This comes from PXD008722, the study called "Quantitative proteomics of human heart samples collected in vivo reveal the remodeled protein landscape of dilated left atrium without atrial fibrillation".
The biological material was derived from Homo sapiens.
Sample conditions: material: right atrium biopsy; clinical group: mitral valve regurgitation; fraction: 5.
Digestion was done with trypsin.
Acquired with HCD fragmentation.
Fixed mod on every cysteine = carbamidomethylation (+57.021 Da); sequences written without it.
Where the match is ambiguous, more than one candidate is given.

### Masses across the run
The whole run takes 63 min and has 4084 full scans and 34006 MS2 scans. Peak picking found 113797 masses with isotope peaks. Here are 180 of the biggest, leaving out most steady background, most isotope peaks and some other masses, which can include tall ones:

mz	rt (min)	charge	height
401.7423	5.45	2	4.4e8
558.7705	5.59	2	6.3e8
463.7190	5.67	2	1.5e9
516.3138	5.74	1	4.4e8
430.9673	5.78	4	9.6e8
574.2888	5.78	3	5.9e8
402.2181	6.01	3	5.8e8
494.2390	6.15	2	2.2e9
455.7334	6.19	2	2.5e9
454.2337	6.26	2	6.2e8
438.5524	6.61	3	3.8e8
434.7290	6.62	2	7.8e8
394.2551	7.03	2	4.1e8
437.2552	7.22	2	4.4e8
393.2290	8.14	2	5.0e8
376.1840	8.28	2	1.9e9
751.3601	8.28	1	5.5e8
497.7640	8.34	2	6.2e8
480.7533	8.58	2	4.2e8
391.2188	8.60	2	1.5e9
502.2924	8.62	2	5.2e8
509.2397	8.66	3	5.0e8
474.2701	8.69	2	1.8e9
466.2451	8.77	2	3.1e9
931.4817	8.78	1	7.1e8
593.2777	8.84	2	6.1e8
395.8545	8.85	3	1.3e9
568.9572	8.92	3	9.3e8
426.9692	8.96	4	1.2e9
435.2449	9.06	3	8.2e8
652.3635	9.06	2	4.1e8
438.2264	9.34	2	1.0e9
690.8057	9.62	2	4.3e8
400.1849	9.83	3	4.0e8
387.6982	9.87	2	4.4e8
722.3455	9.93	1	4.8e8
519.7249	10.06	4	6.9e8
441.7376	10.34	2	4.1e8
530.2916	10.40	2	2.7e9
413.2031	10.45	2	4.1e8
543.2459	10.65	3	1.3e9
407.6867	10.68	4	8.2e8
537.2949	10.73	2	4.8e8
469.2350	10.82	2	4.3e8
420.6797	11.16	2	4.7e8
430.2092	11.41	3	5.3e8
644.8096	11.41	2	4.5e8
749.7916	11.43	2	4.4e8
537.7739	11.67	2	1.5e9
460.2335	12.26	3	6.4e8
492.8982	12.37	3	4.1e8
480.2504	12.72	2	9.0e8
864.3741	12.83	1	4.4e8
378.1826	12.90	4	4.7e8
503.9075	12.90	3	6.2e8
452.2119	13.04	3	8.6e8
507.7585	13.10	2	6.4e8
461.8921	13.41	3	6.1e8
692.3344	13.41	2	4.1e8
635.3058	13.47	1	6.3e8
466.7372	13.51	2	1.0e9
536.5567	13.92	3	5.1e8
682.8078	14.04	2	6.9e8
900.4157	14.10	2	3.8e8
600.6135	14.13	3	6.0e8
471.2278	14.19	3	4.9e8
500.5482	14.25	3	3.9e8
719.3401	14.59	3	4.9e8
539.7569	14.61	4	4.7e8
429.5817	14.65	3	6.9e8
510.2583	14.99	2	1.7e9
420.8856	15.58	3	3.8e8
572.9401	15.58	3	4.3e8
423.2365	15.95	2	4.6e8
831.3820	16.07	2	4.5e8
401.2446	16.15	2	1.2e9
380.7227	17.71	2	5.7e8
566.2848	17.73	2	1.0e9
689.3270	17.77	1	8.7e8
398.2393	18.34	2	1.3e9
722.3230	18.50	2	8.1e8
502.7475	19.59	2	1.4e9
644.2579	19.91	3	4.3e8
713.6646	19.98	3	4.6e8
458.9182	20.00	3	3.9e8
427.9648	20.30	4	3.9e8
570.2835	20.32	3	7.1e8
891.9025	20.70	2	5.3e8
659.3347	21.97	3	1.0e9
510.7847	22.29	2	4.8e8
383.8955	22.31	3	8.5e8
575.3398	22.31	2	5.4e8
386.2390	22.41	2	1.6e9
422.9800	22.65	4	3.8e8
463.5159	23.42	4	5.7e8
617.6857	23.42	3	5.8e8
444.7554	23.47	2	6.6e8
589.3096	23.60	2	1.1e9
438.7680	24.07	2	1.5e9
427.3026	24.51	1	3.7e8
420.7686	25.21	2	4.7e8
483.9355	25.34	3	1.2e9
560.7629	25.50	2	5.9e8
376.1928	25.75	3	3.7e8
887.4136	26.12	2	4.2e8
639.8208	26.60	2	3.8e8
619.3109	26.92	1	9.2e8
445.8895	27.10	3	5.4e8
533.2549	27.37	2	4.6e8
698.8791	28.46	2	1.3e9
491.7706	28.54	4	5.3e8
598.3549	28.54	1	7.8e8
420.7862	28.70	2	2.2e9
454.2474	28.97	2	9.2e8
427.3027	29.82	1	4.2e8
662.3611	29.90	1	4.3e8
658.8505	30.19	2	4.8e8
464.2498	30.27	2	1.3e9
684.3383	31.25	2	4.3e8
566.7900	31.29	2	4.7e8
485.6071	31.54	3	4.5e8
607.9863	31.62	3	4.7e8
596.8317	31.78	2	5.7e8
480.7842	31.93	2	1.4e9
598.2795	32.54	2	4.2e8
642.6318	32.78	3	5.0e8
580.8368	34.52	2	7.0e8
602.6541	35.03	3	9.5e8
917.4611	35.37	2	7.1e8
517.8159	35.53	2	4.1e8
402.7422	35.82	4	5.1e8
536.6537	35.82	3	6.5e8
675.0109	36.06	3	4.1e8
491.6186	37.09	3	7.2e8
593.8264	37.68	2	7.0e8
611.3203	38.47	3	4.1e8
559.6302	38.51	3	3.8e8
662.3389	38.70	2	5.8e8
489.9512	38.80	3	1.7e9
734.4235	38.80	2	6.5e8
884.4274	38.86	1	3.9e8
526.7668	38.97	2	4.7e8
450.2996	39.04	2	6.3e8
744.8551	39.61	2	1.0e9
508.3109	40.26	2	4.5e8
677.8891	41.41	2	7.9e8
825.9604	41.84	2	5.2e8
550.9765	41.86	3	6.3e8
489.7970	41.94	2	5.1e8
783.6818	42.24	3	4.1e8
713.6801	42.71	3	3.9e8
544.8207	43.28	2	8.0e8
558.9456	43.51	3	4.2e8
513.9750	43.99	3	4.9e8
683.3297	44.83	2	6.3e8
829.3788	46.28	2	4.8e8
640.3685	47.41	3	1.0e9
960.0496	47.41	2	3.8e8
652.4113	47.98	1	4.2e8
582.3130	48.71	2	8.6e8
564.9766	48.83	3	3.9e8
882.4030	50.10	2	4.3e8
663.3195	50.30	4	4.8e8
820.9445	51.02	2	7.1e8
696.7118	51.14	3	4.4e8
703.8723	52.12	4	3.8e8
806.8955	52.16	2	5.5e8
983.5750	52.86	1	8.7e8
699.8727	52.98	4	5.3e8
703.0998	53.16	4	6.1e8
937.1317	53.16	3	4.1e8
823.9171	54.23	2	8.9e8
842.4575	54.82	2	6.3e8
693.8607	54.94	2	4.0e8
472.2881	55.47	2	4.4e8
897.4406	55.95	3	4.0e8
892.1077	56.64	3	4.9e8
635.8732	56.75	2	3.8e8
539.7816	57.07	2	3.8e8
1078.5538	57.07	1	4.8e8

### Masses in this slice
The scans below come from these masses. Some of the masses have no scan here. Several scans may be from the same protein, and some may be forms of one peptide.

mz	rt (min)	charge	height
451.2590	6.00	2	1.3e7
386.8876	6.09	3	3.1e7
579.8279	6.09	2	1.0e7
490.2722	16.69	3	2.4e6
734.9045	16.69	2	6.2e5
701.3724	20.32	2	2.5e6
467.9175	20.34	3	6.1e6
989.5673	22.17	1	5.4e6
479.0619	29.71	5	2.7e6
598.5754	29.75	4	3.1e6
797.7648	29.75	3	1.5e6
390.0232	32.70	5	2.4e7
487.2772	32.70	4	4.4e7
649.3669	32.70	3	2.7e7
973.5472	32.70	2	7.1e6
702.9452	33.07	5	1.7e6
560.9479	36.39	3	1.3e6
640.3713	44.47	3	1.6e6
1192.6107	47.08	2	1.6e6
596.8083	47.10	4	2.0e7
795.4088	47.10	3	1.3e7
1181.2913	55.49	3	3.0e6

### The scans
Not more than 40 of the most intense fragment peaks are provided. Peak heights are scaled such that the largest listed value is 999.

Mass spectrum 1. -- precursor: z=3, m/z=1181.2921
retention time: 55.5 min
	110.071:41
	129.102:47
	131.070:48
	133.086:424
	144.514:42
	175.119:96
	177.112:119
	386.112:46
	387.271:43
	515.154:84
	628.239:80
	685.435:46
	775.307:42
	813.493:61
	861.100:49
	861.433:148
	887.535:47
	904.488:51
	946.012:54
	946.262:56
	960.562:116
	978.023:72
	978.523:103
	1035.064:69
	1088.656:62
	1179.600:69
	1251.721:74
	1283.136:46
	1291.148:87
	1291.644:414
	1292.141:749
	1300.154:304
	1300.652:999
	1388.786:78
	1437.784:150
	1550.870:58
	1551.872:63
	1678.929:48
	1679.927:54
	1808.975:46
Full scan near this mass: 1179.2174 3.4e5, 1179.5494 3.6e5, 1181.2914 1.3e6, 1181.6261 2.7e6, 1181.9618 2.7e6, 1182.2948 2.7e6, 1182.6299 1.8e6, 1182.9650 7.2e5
Fragment annotation: 813.493 y7-17; 887.535 y8; 129.102 y1-18; 110.071 immonium H
ID: ANAEYMSPSGKVPFIHVGNQVVSELGPIVQFVK (0.60)
Source protein: Metaxin-2 (MTX2, O75431), if the peptide is right

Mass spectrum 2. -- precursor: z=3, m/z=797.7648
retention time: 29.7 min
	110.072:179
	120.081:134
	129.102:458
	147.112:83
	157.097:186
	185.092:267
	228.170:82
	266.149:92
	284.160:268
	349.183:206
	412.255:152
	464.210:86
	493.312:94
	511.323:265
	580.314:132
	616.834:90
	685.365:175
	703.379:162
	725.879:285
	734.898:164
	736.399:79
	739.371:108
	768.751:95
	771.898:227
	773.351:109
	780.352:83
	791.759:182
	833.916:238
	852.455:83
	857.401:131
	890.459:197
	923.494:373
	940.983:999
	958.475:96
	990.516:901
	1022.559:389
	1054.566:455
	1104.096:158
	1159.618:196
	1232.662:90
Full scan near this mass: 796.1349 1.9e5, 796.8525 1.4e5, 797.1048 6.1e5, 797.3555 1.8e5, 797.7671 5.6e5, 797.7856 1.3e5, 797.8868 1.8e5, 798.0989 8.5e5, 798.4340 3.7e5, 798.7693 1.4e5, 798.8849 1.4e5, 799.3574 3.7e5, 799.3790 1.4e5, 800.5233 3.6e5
Fragment annotation: 940.983 y17^2; 990.516 y18^2; 1054.566 y19^2; 1022.559 y9; 923.494 y8; 725.879 y13^2; 284.160 b3; 185.092 b2; 511.323 b5; 833.916 y15^2; 349.183 y3; 890.459 y16^2; 1159.618 y10; 157.097 a2; 791.759 p-18^3; 110.072 immonium H; 685.365 b13^2; 734.898 b14^2; 703.379 y19^3; 1104.096 y20^2; 412.255 b4; 120.081 immonium F; 580.314 y10^2; 739.371 y6; 768.751 y21^3; 493.312 b5-18; 266.149 b3-18; 616.834 b12^2; 1232.662 b12; 464.210 y4; 852.455 y7; 228.170 internal VK; 736.399 y20^3
ID: SPVKVTLSEGPHHVALFKDSSR (0.99)
Source protein: Dynamin-like GTPase OPA1, mitochondrial (OPA1, O60313)

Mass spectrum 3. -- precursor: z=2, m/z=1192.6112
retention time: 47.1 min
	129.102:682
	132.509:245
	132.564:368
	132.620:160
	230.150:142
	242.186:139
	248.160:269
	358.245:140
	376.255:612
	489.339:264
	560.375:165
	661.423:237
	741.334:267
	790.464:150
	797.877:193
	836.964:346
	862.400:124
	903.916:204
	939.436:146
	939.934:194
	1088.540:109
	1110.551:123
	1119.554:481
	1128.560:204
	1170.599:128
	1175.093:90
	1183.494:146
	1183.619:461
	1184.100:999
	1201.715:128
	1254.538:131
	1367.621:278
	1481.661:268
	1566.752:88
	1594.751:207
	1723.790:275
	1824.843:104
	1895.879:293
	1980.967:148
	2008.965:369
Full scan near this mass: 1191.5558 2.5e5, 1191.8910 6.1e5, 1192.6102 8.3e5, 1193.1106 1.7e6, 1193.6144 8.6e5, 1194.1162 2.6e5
Fragment annotation: 1184.100 p-17^2; 129.102 y1-18; 376.255 y3; 1119.554 b20^2; 2008.965 b18; 836.964 y15^2; 1895.879 b17; 1367.621 b12; 1723.790 b15; 248.160 y2; 1481.661 b13; 741.334 b13^2; 489.339 y4; 661.423 y6; 1594.751 b14; 903.916 b16-18^2; 939.934 b17-17^2; 797.877 b14^2; 560.375 y5; 790.464 y7; 1980.967 a18; 1183.494 b10; 939.436 b17-18^2; 230.150 y2-18; 358.245 y3-18; 242.186 internal IK; 1254.538 b11; 1201.715 y11; 862.400 b15^2; 1110.551 b20-18^2; 1824.843 b16; 1566.752 a14
ID: AYTNFDAERDALNIETAIKTK (0.99)
Source protein: Annexin A2 (ANXA2, P07355) (or a close relative)

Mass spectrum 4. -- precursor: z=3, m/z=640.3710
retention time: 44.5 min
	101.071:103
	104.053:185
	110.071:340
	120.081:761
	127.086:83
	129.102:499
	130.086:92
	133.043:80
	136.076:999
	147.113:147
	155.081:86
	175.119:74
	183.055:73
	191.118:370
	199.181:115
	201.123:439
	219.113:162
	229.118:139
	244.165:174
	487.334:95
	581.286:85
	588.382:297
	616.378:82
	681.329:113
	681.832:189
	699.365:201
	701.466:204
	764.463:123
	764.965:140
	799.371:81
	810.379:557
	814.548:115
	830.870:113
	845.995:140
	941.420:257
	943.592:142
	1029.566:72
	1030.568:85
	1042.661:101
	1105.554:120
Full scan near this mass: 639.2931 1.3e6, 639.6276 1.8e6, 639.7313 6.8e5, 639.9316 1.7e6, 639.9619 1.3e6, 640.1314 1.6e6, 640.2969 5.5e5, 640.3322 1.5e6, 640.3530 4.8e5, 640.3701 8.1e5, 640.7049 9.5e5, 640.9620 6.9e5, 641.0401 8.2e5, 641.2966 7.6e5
Fragment annotation: 136.076 immonium Y; 129.102 y1-18; 201.123 a2; 588.382 y5; 701.466 y6; 147.113 y1; 943.592 y8; 764.965 y13^2 iso1; 845.995 y14^2; 229.118 b2; 764.463 y13^2; 1105.554 b9; 814.548 y7; 101.071 immonium Q; 1042.661 y9; 487.334 y4; 130.086 y1-17
ID: DLYTQQKVEILTALRK (0.99)
Source protein: Protein LZIC (LZIC, Q8WZA0)

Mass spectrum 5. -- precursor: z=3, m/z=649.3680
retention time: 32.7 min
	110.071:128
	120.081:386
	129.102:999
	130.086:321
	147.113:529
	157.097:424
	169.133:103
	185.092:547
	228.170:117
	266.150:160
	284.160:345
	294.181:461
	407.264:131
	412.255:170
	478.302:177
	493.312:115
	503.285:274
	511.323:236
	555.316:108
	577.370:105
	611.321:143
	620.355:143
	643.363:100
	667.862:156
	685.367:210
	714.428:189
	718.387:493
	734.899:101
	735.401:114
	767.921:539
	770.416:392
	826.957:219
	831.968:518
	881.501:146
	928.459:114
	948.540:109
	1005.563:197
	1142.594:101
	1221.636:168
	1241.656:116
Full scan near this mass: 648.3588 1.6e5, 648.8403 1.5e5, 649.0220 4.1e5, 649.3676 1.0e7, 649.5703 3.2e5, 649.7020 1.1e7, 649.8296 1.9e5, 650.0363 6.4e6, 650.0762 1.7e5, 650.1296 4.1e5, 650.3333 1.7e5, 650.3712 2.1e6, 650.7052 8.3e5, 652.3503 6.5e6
Against scan 2, this peptide measures about 445.19 Da lighter. Shared peaks include that scan's b2, b3, b4, b5, b13^2 and b14^2. Moved by the same mass: scan 2's y6 to 294.181 (y2 here), y7 to 407.264 (y3 here), y8 to 478.302 (y4 here), y9 to 577.370 (y5 here), y10 to 714.428 (y6 here).
Fragment annotation: 129.102 y1-18; 185.092 b2; 767.921 y14^2; 147.113 y1; 831.968 y15^2; 718.387 y13^2; 294.181 y2; 157.097 a2; 770.416 b15^2; 120.081 immonium F; 284.160 b3; 130.086 y1-17; 503.285 y9^2; 511.323 b5; 826.957 b16^2; 685.367 b13^2; 1005.563 y9; 714.428 y6; 478.302 y4; 412.255 b4; 1221.636 y11; 266.150 b3-18; 667.862 y12^2; 881.501 y16^2; 611.321 y11^2; 620.355 y17^3; 407.264 y3; 110.071 immonium H; 228.170 internal VK; 493.312 b5-18; 735.401 b14^2 iso1; 948.540 y8; 577.370 y5; 734.899 b14^2; 643.363 p-18^3
ID: SPVKVTLSEGPHHVALFK (0.99)
Source protein: Dynamin-like GTPase OPA1, mitochondrial (OPA1, O60313)

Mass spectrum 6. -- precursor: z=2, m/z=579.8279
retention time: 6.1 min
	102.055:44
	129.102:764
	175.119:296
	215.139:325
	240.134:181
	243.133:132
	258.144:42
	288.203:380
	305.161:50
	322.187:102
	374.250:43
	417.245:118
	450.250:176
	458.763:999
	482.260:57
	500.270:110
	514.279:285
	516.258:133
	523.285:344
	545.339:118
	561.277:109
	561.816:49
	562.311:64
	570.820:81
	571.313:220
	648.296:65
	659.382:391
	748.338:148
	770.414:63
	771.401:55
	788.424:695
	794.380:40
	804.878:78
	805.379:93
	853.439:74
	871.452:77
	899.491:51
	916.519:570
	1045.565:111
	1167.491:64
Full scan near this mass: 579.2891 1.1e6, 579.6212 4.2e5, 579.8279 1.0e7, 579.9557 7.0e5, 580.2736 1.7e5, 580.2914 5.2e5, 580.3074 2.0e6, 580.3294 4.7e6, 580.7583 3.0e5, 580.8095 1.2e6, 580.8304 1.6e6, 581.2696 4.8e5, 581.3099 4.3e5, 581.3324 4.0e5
Fragment annotation: 458.763 y7^2; 788.424 y6; 916.519 y7; 659.382 y5; 288.203 y2; 523.285 y8^2; 215.139 a2; 175.119 y1; 514.279 y8-18^2; 571.313 p-17^2; 240.134 internal EK-18; 450.250 y7-17^2; 243.133 b2; 545.339 y4; 417.245 y3; 1045.565 y8; 500.270 b4; 570.820 p-18^2; 871.452 b7; 853.439 b7-18; 770.414 y6-18; 482.260 b4-18; 771.401 y6-17; 899.491 y7-17; 102.055 immonium E; 258.144 internal EK
ID: LEKENKELR (0.99)
Source protein: Dynamin-like GTPase OPA1, mitochondrial (OPA1, O60313)

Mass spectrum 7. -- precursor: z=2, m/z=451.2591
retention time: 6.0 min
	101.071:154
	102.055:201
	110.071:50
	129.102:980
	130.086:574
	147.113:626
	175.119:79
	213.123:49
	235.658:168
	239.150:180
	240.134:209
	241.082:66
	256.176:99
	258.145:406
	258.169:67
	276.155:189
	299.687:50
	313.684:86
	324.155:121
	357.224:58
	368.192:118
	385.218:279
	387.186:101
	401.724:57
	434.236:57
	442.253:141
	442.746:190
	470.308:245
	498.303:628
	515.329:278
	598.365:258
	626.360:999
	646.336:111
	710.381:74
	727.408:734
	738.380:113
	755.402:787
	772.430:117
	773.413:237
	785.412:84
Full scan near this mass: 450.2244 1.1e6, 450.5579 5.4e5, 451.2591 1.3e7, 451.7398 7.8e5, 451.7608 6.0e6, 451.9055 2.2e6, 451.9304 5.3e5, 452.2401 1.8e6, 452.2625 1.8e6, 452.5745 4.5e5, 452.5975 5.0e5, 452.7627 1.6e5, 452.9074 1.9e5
Fragment annotation: 626.360 b5; 129.102 y1-18; 755.402 b6; 727.408 a6; 498.303 b4; 147.113 y1; 130.086 y1-17; 258.145 y2-18; 385.218 b3; 598.365 a5; 470.308 a4; 102.055 immonium E; 442.746 p-17^2; 276.155 y2; 239.150 b2-17; 101.071 immonium Q; 442.253 p-18^2; 368.192 b3-17; 738.380 b6-17; 646.336 y5; 387.186 y3-17; 256.176 b2; 313.684 b5^2; 785.412 y6-17; 357.224 a3; 401.724 y6^2
ID: VREIQEK (0.99)
Source protein: Dynamin-like GTPase OPA1, mitochondrial (OPA1, O60313)

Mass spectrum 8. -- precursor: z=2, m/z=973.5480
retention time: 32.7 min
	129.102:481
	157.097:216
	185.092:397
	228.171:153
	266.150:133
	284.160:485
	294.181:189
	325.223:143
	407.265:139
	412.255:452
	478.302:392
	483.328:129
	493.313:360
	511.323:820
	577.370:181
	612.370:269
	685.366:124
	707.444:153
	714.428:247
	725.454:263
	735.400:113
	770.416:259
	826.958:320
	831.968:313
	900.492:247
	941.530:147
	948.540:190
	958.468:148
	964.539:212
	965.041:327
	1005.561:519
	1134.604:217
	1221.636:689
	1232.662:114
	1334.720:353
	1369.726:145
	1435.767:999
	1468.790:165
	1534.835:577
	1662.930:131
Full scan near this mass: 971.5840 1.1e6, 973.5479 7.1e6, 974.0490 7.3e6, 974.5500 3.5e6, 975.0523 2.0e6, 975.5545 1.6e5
The same neutral mass as scan 5, in a different charge state and at about the same time. The peaks in common include scan 5's y3, y4, y5, y6, y8, y9, y11 and y15^2.
Fragment annotation: 1435.767 y13; 511.323 b5; 1221.636 y11; 1534.835 y14; 1005.561 y9; 284.160 b3; 129.102 y1-18; 412.255 b4; 185.092 b2; 478.302 y4; 493.313 b5-18; 1334.720 y12; 965.041 p-17^2; 826.958 b16^2; 831.968 y15^2; 612.370 b6; 725.454 b7; 770.416 b15^2; 900.492 b17^2; 714.428 y6; 1134.604 y10; 157.097 a2; 964.539 p-18^2; 948.540 y8; 294.181 y2; 577.370 y5; 1468.790 b14; 228.171 internal VK; 707.444 b7-18; 941.530 b9; 1369.726 b13; 325.223 internal PVK; 407.265 y3; 266.150 b3-18; 1662.930 y15; 483.328 a5; 685.366 b13^2; 1232.662 b12
ID: SPVKVTLSEGPHHVALFK (0.99)
Source protein: Dynamin-like GTPase OPA1, mitochondrial (OPA1, O60313)

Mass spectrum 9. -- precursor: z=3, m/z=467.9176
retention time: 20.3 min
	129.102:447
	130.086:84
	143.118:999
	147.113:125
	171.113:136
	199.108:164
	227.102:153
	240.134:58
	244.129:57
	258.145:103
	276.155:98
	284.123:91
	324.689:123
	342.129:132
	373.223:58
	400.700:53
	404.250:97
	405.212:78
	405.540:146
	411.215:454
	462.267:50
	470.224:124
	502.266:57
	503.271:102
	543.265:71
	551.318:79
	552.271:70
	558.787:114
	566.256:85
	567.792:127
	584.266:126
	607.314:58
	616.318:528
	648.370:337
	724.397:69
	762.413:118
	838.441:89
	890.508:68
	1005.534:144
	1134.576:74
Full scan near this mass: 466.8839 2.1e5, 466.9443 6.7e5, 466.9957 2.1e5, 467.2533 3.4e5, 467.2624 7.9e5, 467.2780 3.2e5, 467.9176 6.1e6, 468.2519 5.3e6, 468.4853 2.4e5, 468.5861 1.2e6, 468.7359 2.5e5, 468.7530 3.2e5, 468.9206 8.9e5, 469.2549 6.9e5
Fragment annotation: 143.118 a2; 616.318 y10^2; 411.215 y10^3; 129.102 y1-18; 648.370 y5; 199.108 internal PE-28; 227.102 internal PE; 1005.534 y8; 171.113 b2; 342.129 internal PED; 567.792 y9^2; 584.266 internal PEDKN; 147.113 y1; 470.224 internal PEDK; 324.689 y5^2; 762.413 y6; 558.787 y9-18^2; 258.145 y2-18; 503.271 y8^2; 276.155 y2; 404.250 y3; 130.086 y1-17; 551.318 y4; 405.212 internal FKE; 1134.576 y9; 890.508 y7; 373.223 internal PFK; 607.314 y10-18^2; 502.266 internal PFKE; 244.129 internal DK
ID: GIPEDKNPFKEK (0.99)
Source protein: Guanine nucleotide-binding protein G(I)/G(S)/G(O) subunit gamma-11 (GNG11, P61952) (or a close relative)

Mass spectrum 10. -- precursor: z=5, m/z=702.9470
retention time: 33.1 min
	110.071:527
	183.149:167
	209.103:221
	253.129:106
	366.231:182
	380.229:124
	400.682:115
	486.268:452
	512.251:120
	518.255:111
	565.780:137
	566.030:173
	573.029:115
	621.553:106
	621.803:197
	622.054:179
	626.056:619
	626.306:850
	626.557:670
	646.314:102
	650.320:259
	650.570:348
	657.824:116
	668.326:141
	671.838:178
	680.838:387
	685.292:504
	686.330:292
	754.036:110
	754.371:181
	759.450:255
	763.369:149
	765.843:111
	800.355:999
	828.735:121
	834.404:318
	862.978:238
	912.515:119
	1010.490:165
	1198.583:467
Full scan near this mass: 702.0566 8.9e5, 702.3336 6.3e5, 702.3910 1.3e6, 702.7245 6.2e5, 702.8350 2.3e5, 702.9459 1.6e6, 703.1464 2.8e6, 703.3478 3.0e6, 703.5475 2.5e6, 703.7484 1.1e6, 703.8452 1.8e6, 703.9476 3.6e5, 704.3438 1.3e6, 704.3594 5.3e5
Fragment annotation: no assignments
ID: unknown

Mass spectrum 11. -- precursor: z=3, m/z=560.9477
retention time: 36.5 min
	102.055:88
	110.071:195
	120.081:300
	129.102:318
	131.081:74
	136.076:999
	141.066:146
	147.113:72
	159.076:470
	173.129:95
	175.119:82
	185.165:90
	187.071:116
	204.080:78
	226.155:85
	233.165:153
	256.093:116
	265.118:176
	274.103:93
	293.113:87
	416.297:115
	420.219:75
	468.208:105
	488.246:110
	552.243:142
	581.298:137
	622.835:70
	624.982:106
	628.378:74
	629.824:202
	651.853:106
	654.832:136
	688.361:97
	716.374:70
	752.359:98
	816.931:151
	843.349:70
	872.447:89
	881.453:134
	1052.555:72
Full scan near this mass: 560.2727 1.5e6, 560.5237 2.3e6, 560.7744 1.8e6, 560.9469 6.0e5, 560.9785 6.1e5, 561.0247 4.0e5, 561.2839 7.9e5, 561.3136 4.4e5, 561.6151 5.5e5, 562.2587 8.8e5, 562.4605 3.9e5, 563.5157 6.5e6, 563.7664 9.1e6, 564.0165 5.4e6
Fragment annotation: 159.076 b2; 141.066 b2-18; 552.243 y4; 581.298 b6-17; 654.832 y10^2; 256.093 b3-18; 488.246 y4-64; 752.359 y6; 688.361 y6-64; 274.103 b3; 102.055 immonium E; 175.119 y1; 131.081 a2; 622.835 y10-64^2
ID: GTDVPKW(diox)ISIM(ox)TER (0.40)
Source protein: Annexin A2 (ANXA2, P07355) (or a close relative), if the peptide is right

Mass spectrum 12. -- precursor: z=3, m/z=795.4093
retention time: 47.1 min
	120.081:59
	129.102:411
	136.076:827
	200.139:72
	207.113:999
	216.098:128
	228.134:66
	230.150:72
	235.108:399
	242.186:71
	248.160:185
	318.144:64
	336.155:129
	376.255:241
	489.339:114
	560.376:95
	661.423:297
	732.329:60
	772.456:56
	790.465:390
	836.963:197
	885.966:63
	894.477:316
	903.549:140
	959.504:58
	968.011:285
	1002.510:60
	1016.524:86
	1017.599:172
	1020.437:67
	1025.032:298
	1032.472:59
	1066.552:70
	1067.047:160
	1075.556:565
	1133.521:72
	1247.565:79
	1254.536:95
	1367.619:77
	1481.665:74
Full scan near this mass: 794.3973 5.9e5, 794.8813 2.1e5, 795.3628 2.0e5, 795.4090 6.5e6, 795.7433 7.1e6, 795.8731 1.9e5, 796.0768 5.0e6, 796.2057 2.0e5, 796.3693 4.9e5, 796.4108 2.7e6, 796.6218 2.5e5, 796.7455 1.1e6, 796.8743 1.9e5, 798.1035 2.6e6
Same neutral mass as scan 3, at another charge and at about the same time. Shared peaks include scan 3's b13, y2, y3, y4, y5, y6, y7 and y15^2.
Fragment annotation: 207.113 a2; 136.076 immonium Y; 1075.556 y19^2; 129.102 y1-18; 235.108 b2; 790.465 y7; 894.477 y16^2; 1025.032 y18^2; 661.423 y6; 968.011 y17^2; 376.255 y3; 836.963 y15^2; 248.160 y2; 1017.599 y9; 1067.047 y19-17^2; 903.549 y8; 336.155 b3; 216.098 internal TN; 489.339 y4; 560.376 y5; 1254.536 b11; 1016.524 y18-17^2; 1367.619 b12; 1481.665 b13; 230.150 y2-18; 200.139 internal LN-28; 242.186 internal IK; 1066.552 y19-18^2; 228.134 internal LN; 318.144 b3-18; 885.966 y16-17^2; 732.329 b13-18^2; 120.081 immonium F; 959.504 y17-17^2; 772.456 y7-18
ID: AYTNFDAERDALNIETAIKTK (0.99)
Source protein: Annexin A2 (ANXA2, P07355) (or a close relative)

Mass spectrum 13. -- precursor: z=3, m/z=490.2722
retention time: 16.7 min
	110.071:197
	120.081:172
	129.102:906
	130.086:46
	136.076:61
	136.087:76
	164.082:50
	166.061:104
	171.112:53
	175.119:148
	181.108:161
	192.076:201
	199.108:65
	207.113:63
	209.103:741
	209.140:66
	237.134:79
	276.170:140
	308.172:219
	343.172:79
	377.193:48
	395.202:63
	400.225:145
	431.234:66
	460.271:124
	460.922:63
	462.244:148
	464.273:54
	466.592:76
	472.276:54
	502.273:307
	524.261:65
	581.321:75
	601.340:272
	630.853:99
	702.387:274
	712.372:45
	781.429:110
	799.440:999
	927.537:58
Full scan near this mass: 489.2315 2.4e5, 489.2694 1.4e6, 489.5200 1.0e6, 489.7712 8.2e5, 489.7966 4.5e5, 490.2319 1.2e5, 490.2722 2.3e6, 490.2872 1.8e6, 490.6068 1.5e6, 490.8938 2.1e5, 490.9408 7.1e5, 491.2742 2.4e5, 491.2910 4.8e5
Fragment annotation: 799.440 y7; 209.103 b2; 502.273 y4; 702.387 y6; 601.340 y5; 308.172 b3; 110.071 immonium H; 120.081 immonium F; 181.108 a2; 175.119 y1; 400.225 y7^2; 276.170 internal FK; 781.429 y7-18; 630.853 y11^2; 237.134 internal HV; 466.592 y12^3; 581.321 y10^2; 209.140 internal HV-28; 431.234 y3; 524.261 b5-18; 199.108 internal PT; 395.202 b4; 927.537 y8; 464.273 y8^2; 171.112 internal VA; 377.193 b4-18
ID: AHVSFKPTVAQQR (0.99)
Source protein: Inter-alpha-trypsin inhibitor heavy chain H2 (ITIH2, P19823)

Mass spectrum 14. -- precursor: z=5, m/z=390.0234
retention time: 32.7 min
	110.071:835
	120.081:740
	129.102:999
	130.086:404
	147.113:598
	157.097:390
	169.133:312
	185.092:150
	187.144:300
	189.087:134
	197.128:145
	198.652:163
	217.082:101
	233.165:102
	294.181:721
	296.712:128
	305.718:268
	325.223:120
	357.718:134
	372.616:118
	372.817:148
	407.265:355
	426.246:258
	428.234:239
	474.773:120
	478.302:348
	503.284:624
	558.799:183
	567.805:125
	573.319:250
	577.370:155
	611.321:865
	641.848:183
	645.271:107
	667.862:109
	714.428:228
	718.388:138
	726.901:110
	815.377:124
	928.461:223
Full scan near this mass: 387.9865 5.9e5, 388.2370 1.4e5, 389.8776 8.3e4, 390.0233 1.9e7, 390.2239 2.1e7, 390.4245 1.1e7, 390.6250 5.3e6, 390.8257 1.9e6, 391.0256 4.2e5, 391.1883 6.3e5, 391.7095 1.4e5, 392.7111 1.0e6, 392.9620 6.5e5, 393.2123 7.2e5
The same neutral mass as scan 8, at another charge and at about the same time. The peaks in common include scan 8's b2, y2, y3, y4, y5 and y6.
Fragment annotation: 129.102 y1-18; 611.321 y11^2; 110.071 immonium H; 120.081 immonium F; 294.181 y2; 503.284 y9^2; 147.113 y1; 130.086 y1-17; 157.097 a2; 407.265 y3; 478.302 y4; 169.133 internal PV-28; 426.246 y7^2; 714.428 y6; 558.799 y10-18^2; 577.370 y5; 185.092 b2; 372.817 y17^5 iso1; 197.128 internal PV; 718.388 y13^2; 189.087 internal SE-28; 357.718 y6^2; 567.805 y10^2; 474.773 y8^2; 325.223 internal PVK; 372.616 y17^5; 667.862 y12^2; 217.082 internal SE
ID: SPVKVTLSEGPHHVALFK (0.99)
Source protein: Dynamin-like GTPase OPA1, mitochondrial (OPA1, O60313)

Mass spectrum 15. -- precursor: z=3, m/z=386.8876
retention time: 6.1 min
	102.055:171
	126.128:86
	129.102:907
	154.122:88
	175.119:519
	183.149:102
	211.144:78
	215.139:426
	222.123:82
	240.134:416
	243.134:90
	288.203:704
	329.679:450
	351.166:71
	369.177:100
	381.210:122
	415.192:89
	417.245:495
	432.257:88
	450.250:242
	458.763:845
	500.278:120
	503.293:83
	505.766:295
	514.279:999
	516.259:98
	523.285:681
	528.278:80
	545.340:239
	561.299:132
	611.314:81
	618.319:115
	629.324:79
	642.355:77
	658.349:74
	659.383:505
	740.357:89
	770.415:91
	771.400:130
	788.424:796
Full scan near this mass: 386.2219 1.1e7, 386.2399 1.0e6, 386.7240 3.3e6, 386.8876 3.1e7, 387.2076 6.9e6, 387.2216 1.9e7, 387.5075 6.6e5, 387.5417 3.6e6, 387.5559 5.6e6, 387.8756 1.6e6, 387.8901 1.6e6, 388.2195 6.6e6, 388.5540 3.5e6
The same neutral mass as scan 6, in a different charge state and at about the same time. Recurring here: scan 6's y1, y2, y3, y4, y5, y6, y7^2 and y8^2.
Fragment annotation: 514.279 y8-18^2; 458.763 y7^2; 788.424 y6; 288.203 y2; 523.285 y8^2; 175.119 y1; 659.383 y5; 417.245 y3; 215.139 a2; 450.250 y7-17^2; 545.340 y4; 102.055 immonium E; 771.400 y6-17; 381.210 p-17^3; 770.415 y6-18; 243.134 b2; 642.355 y5-17
ID: LEKENKELR (0.99)
Source protein: Dynamin-like GTPase OPA1, mitochondrial (OPA1, O60313)

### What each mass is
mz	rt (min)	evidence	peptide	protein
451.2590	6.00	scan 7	VREIQEK	OPA1
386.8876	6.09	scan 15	LEKENKELR	OPA1
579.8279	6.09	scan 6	LEKENKELR	OPA1
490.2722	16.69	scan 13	AHVSFKPTVAQQR	ITIH2
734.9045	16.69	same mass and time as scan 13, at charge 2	AHVSFKPTVAQQR	ITIH2
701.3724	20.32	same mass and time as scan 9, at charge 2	GIPEDKNPFKEK	GNG11 (or a close relative)
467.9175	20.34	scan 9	GIPEDKNPFKEK	GNG11 (or a close relative)
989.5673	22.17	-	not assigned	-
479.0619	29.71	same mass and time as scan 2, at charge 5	SPVKVTLSEGPHHVALFKDSSR	OPA1
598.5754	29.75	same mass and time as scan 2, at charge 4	SPVKVTLSEGPHHVALFKDSSR	OPA1
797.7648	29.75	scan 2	SPVKVTLSEGPHHVALFKDSSR	OPA1
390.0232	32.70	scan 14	SPVKVTLSEGPHHVALFK	OPA1
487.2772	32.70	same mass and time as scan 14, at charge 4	SPVKVTLSEGPHHVALFK	OPA1
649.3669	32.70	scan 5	SPVKVTLSEGPHHVALFK	OPA1
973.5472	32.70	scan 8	SPVKVTLSEGPHHVALFK	OPA1
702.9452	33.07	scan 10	not assigned	-
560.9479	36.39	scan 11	GTDVPKW(diox)ISIM(ox)TER (only a guess)	ANXA2 (or a close relative), if the peptide is right
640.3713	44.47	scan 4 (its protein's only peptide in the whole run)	DLYTQQKVEILTALRK	LZIC (rests on one peptide)
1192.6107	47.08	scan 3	AYTNFDAERDALNIETAIKTK	ANXA2 (or a close relative)
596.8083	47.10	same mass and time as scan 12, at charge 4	AYTNFDAERDALNIETAIKTK	ANXA2 (or a close relative)
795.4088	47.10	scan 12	AYTNFDAERDALNIETAIKTK	ANXA2 (or a close relative)
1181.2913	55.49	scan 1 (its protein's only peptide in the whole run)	ANAEYMSPSGKVPFIHVGNQVVSELGPIVQFVK (uncertain)	MTX2, if the peptide is right (rests on one peptide)

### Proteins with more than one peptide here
- Scans 2, 5, 6, 7, 8, 14 and 15: 4 peptides of Dynamin-like GTPase OPA1, mitochondrial (OPA1, O60313). These scans cover residues 236-244, 325-346 and 942-948 of its 960 residues.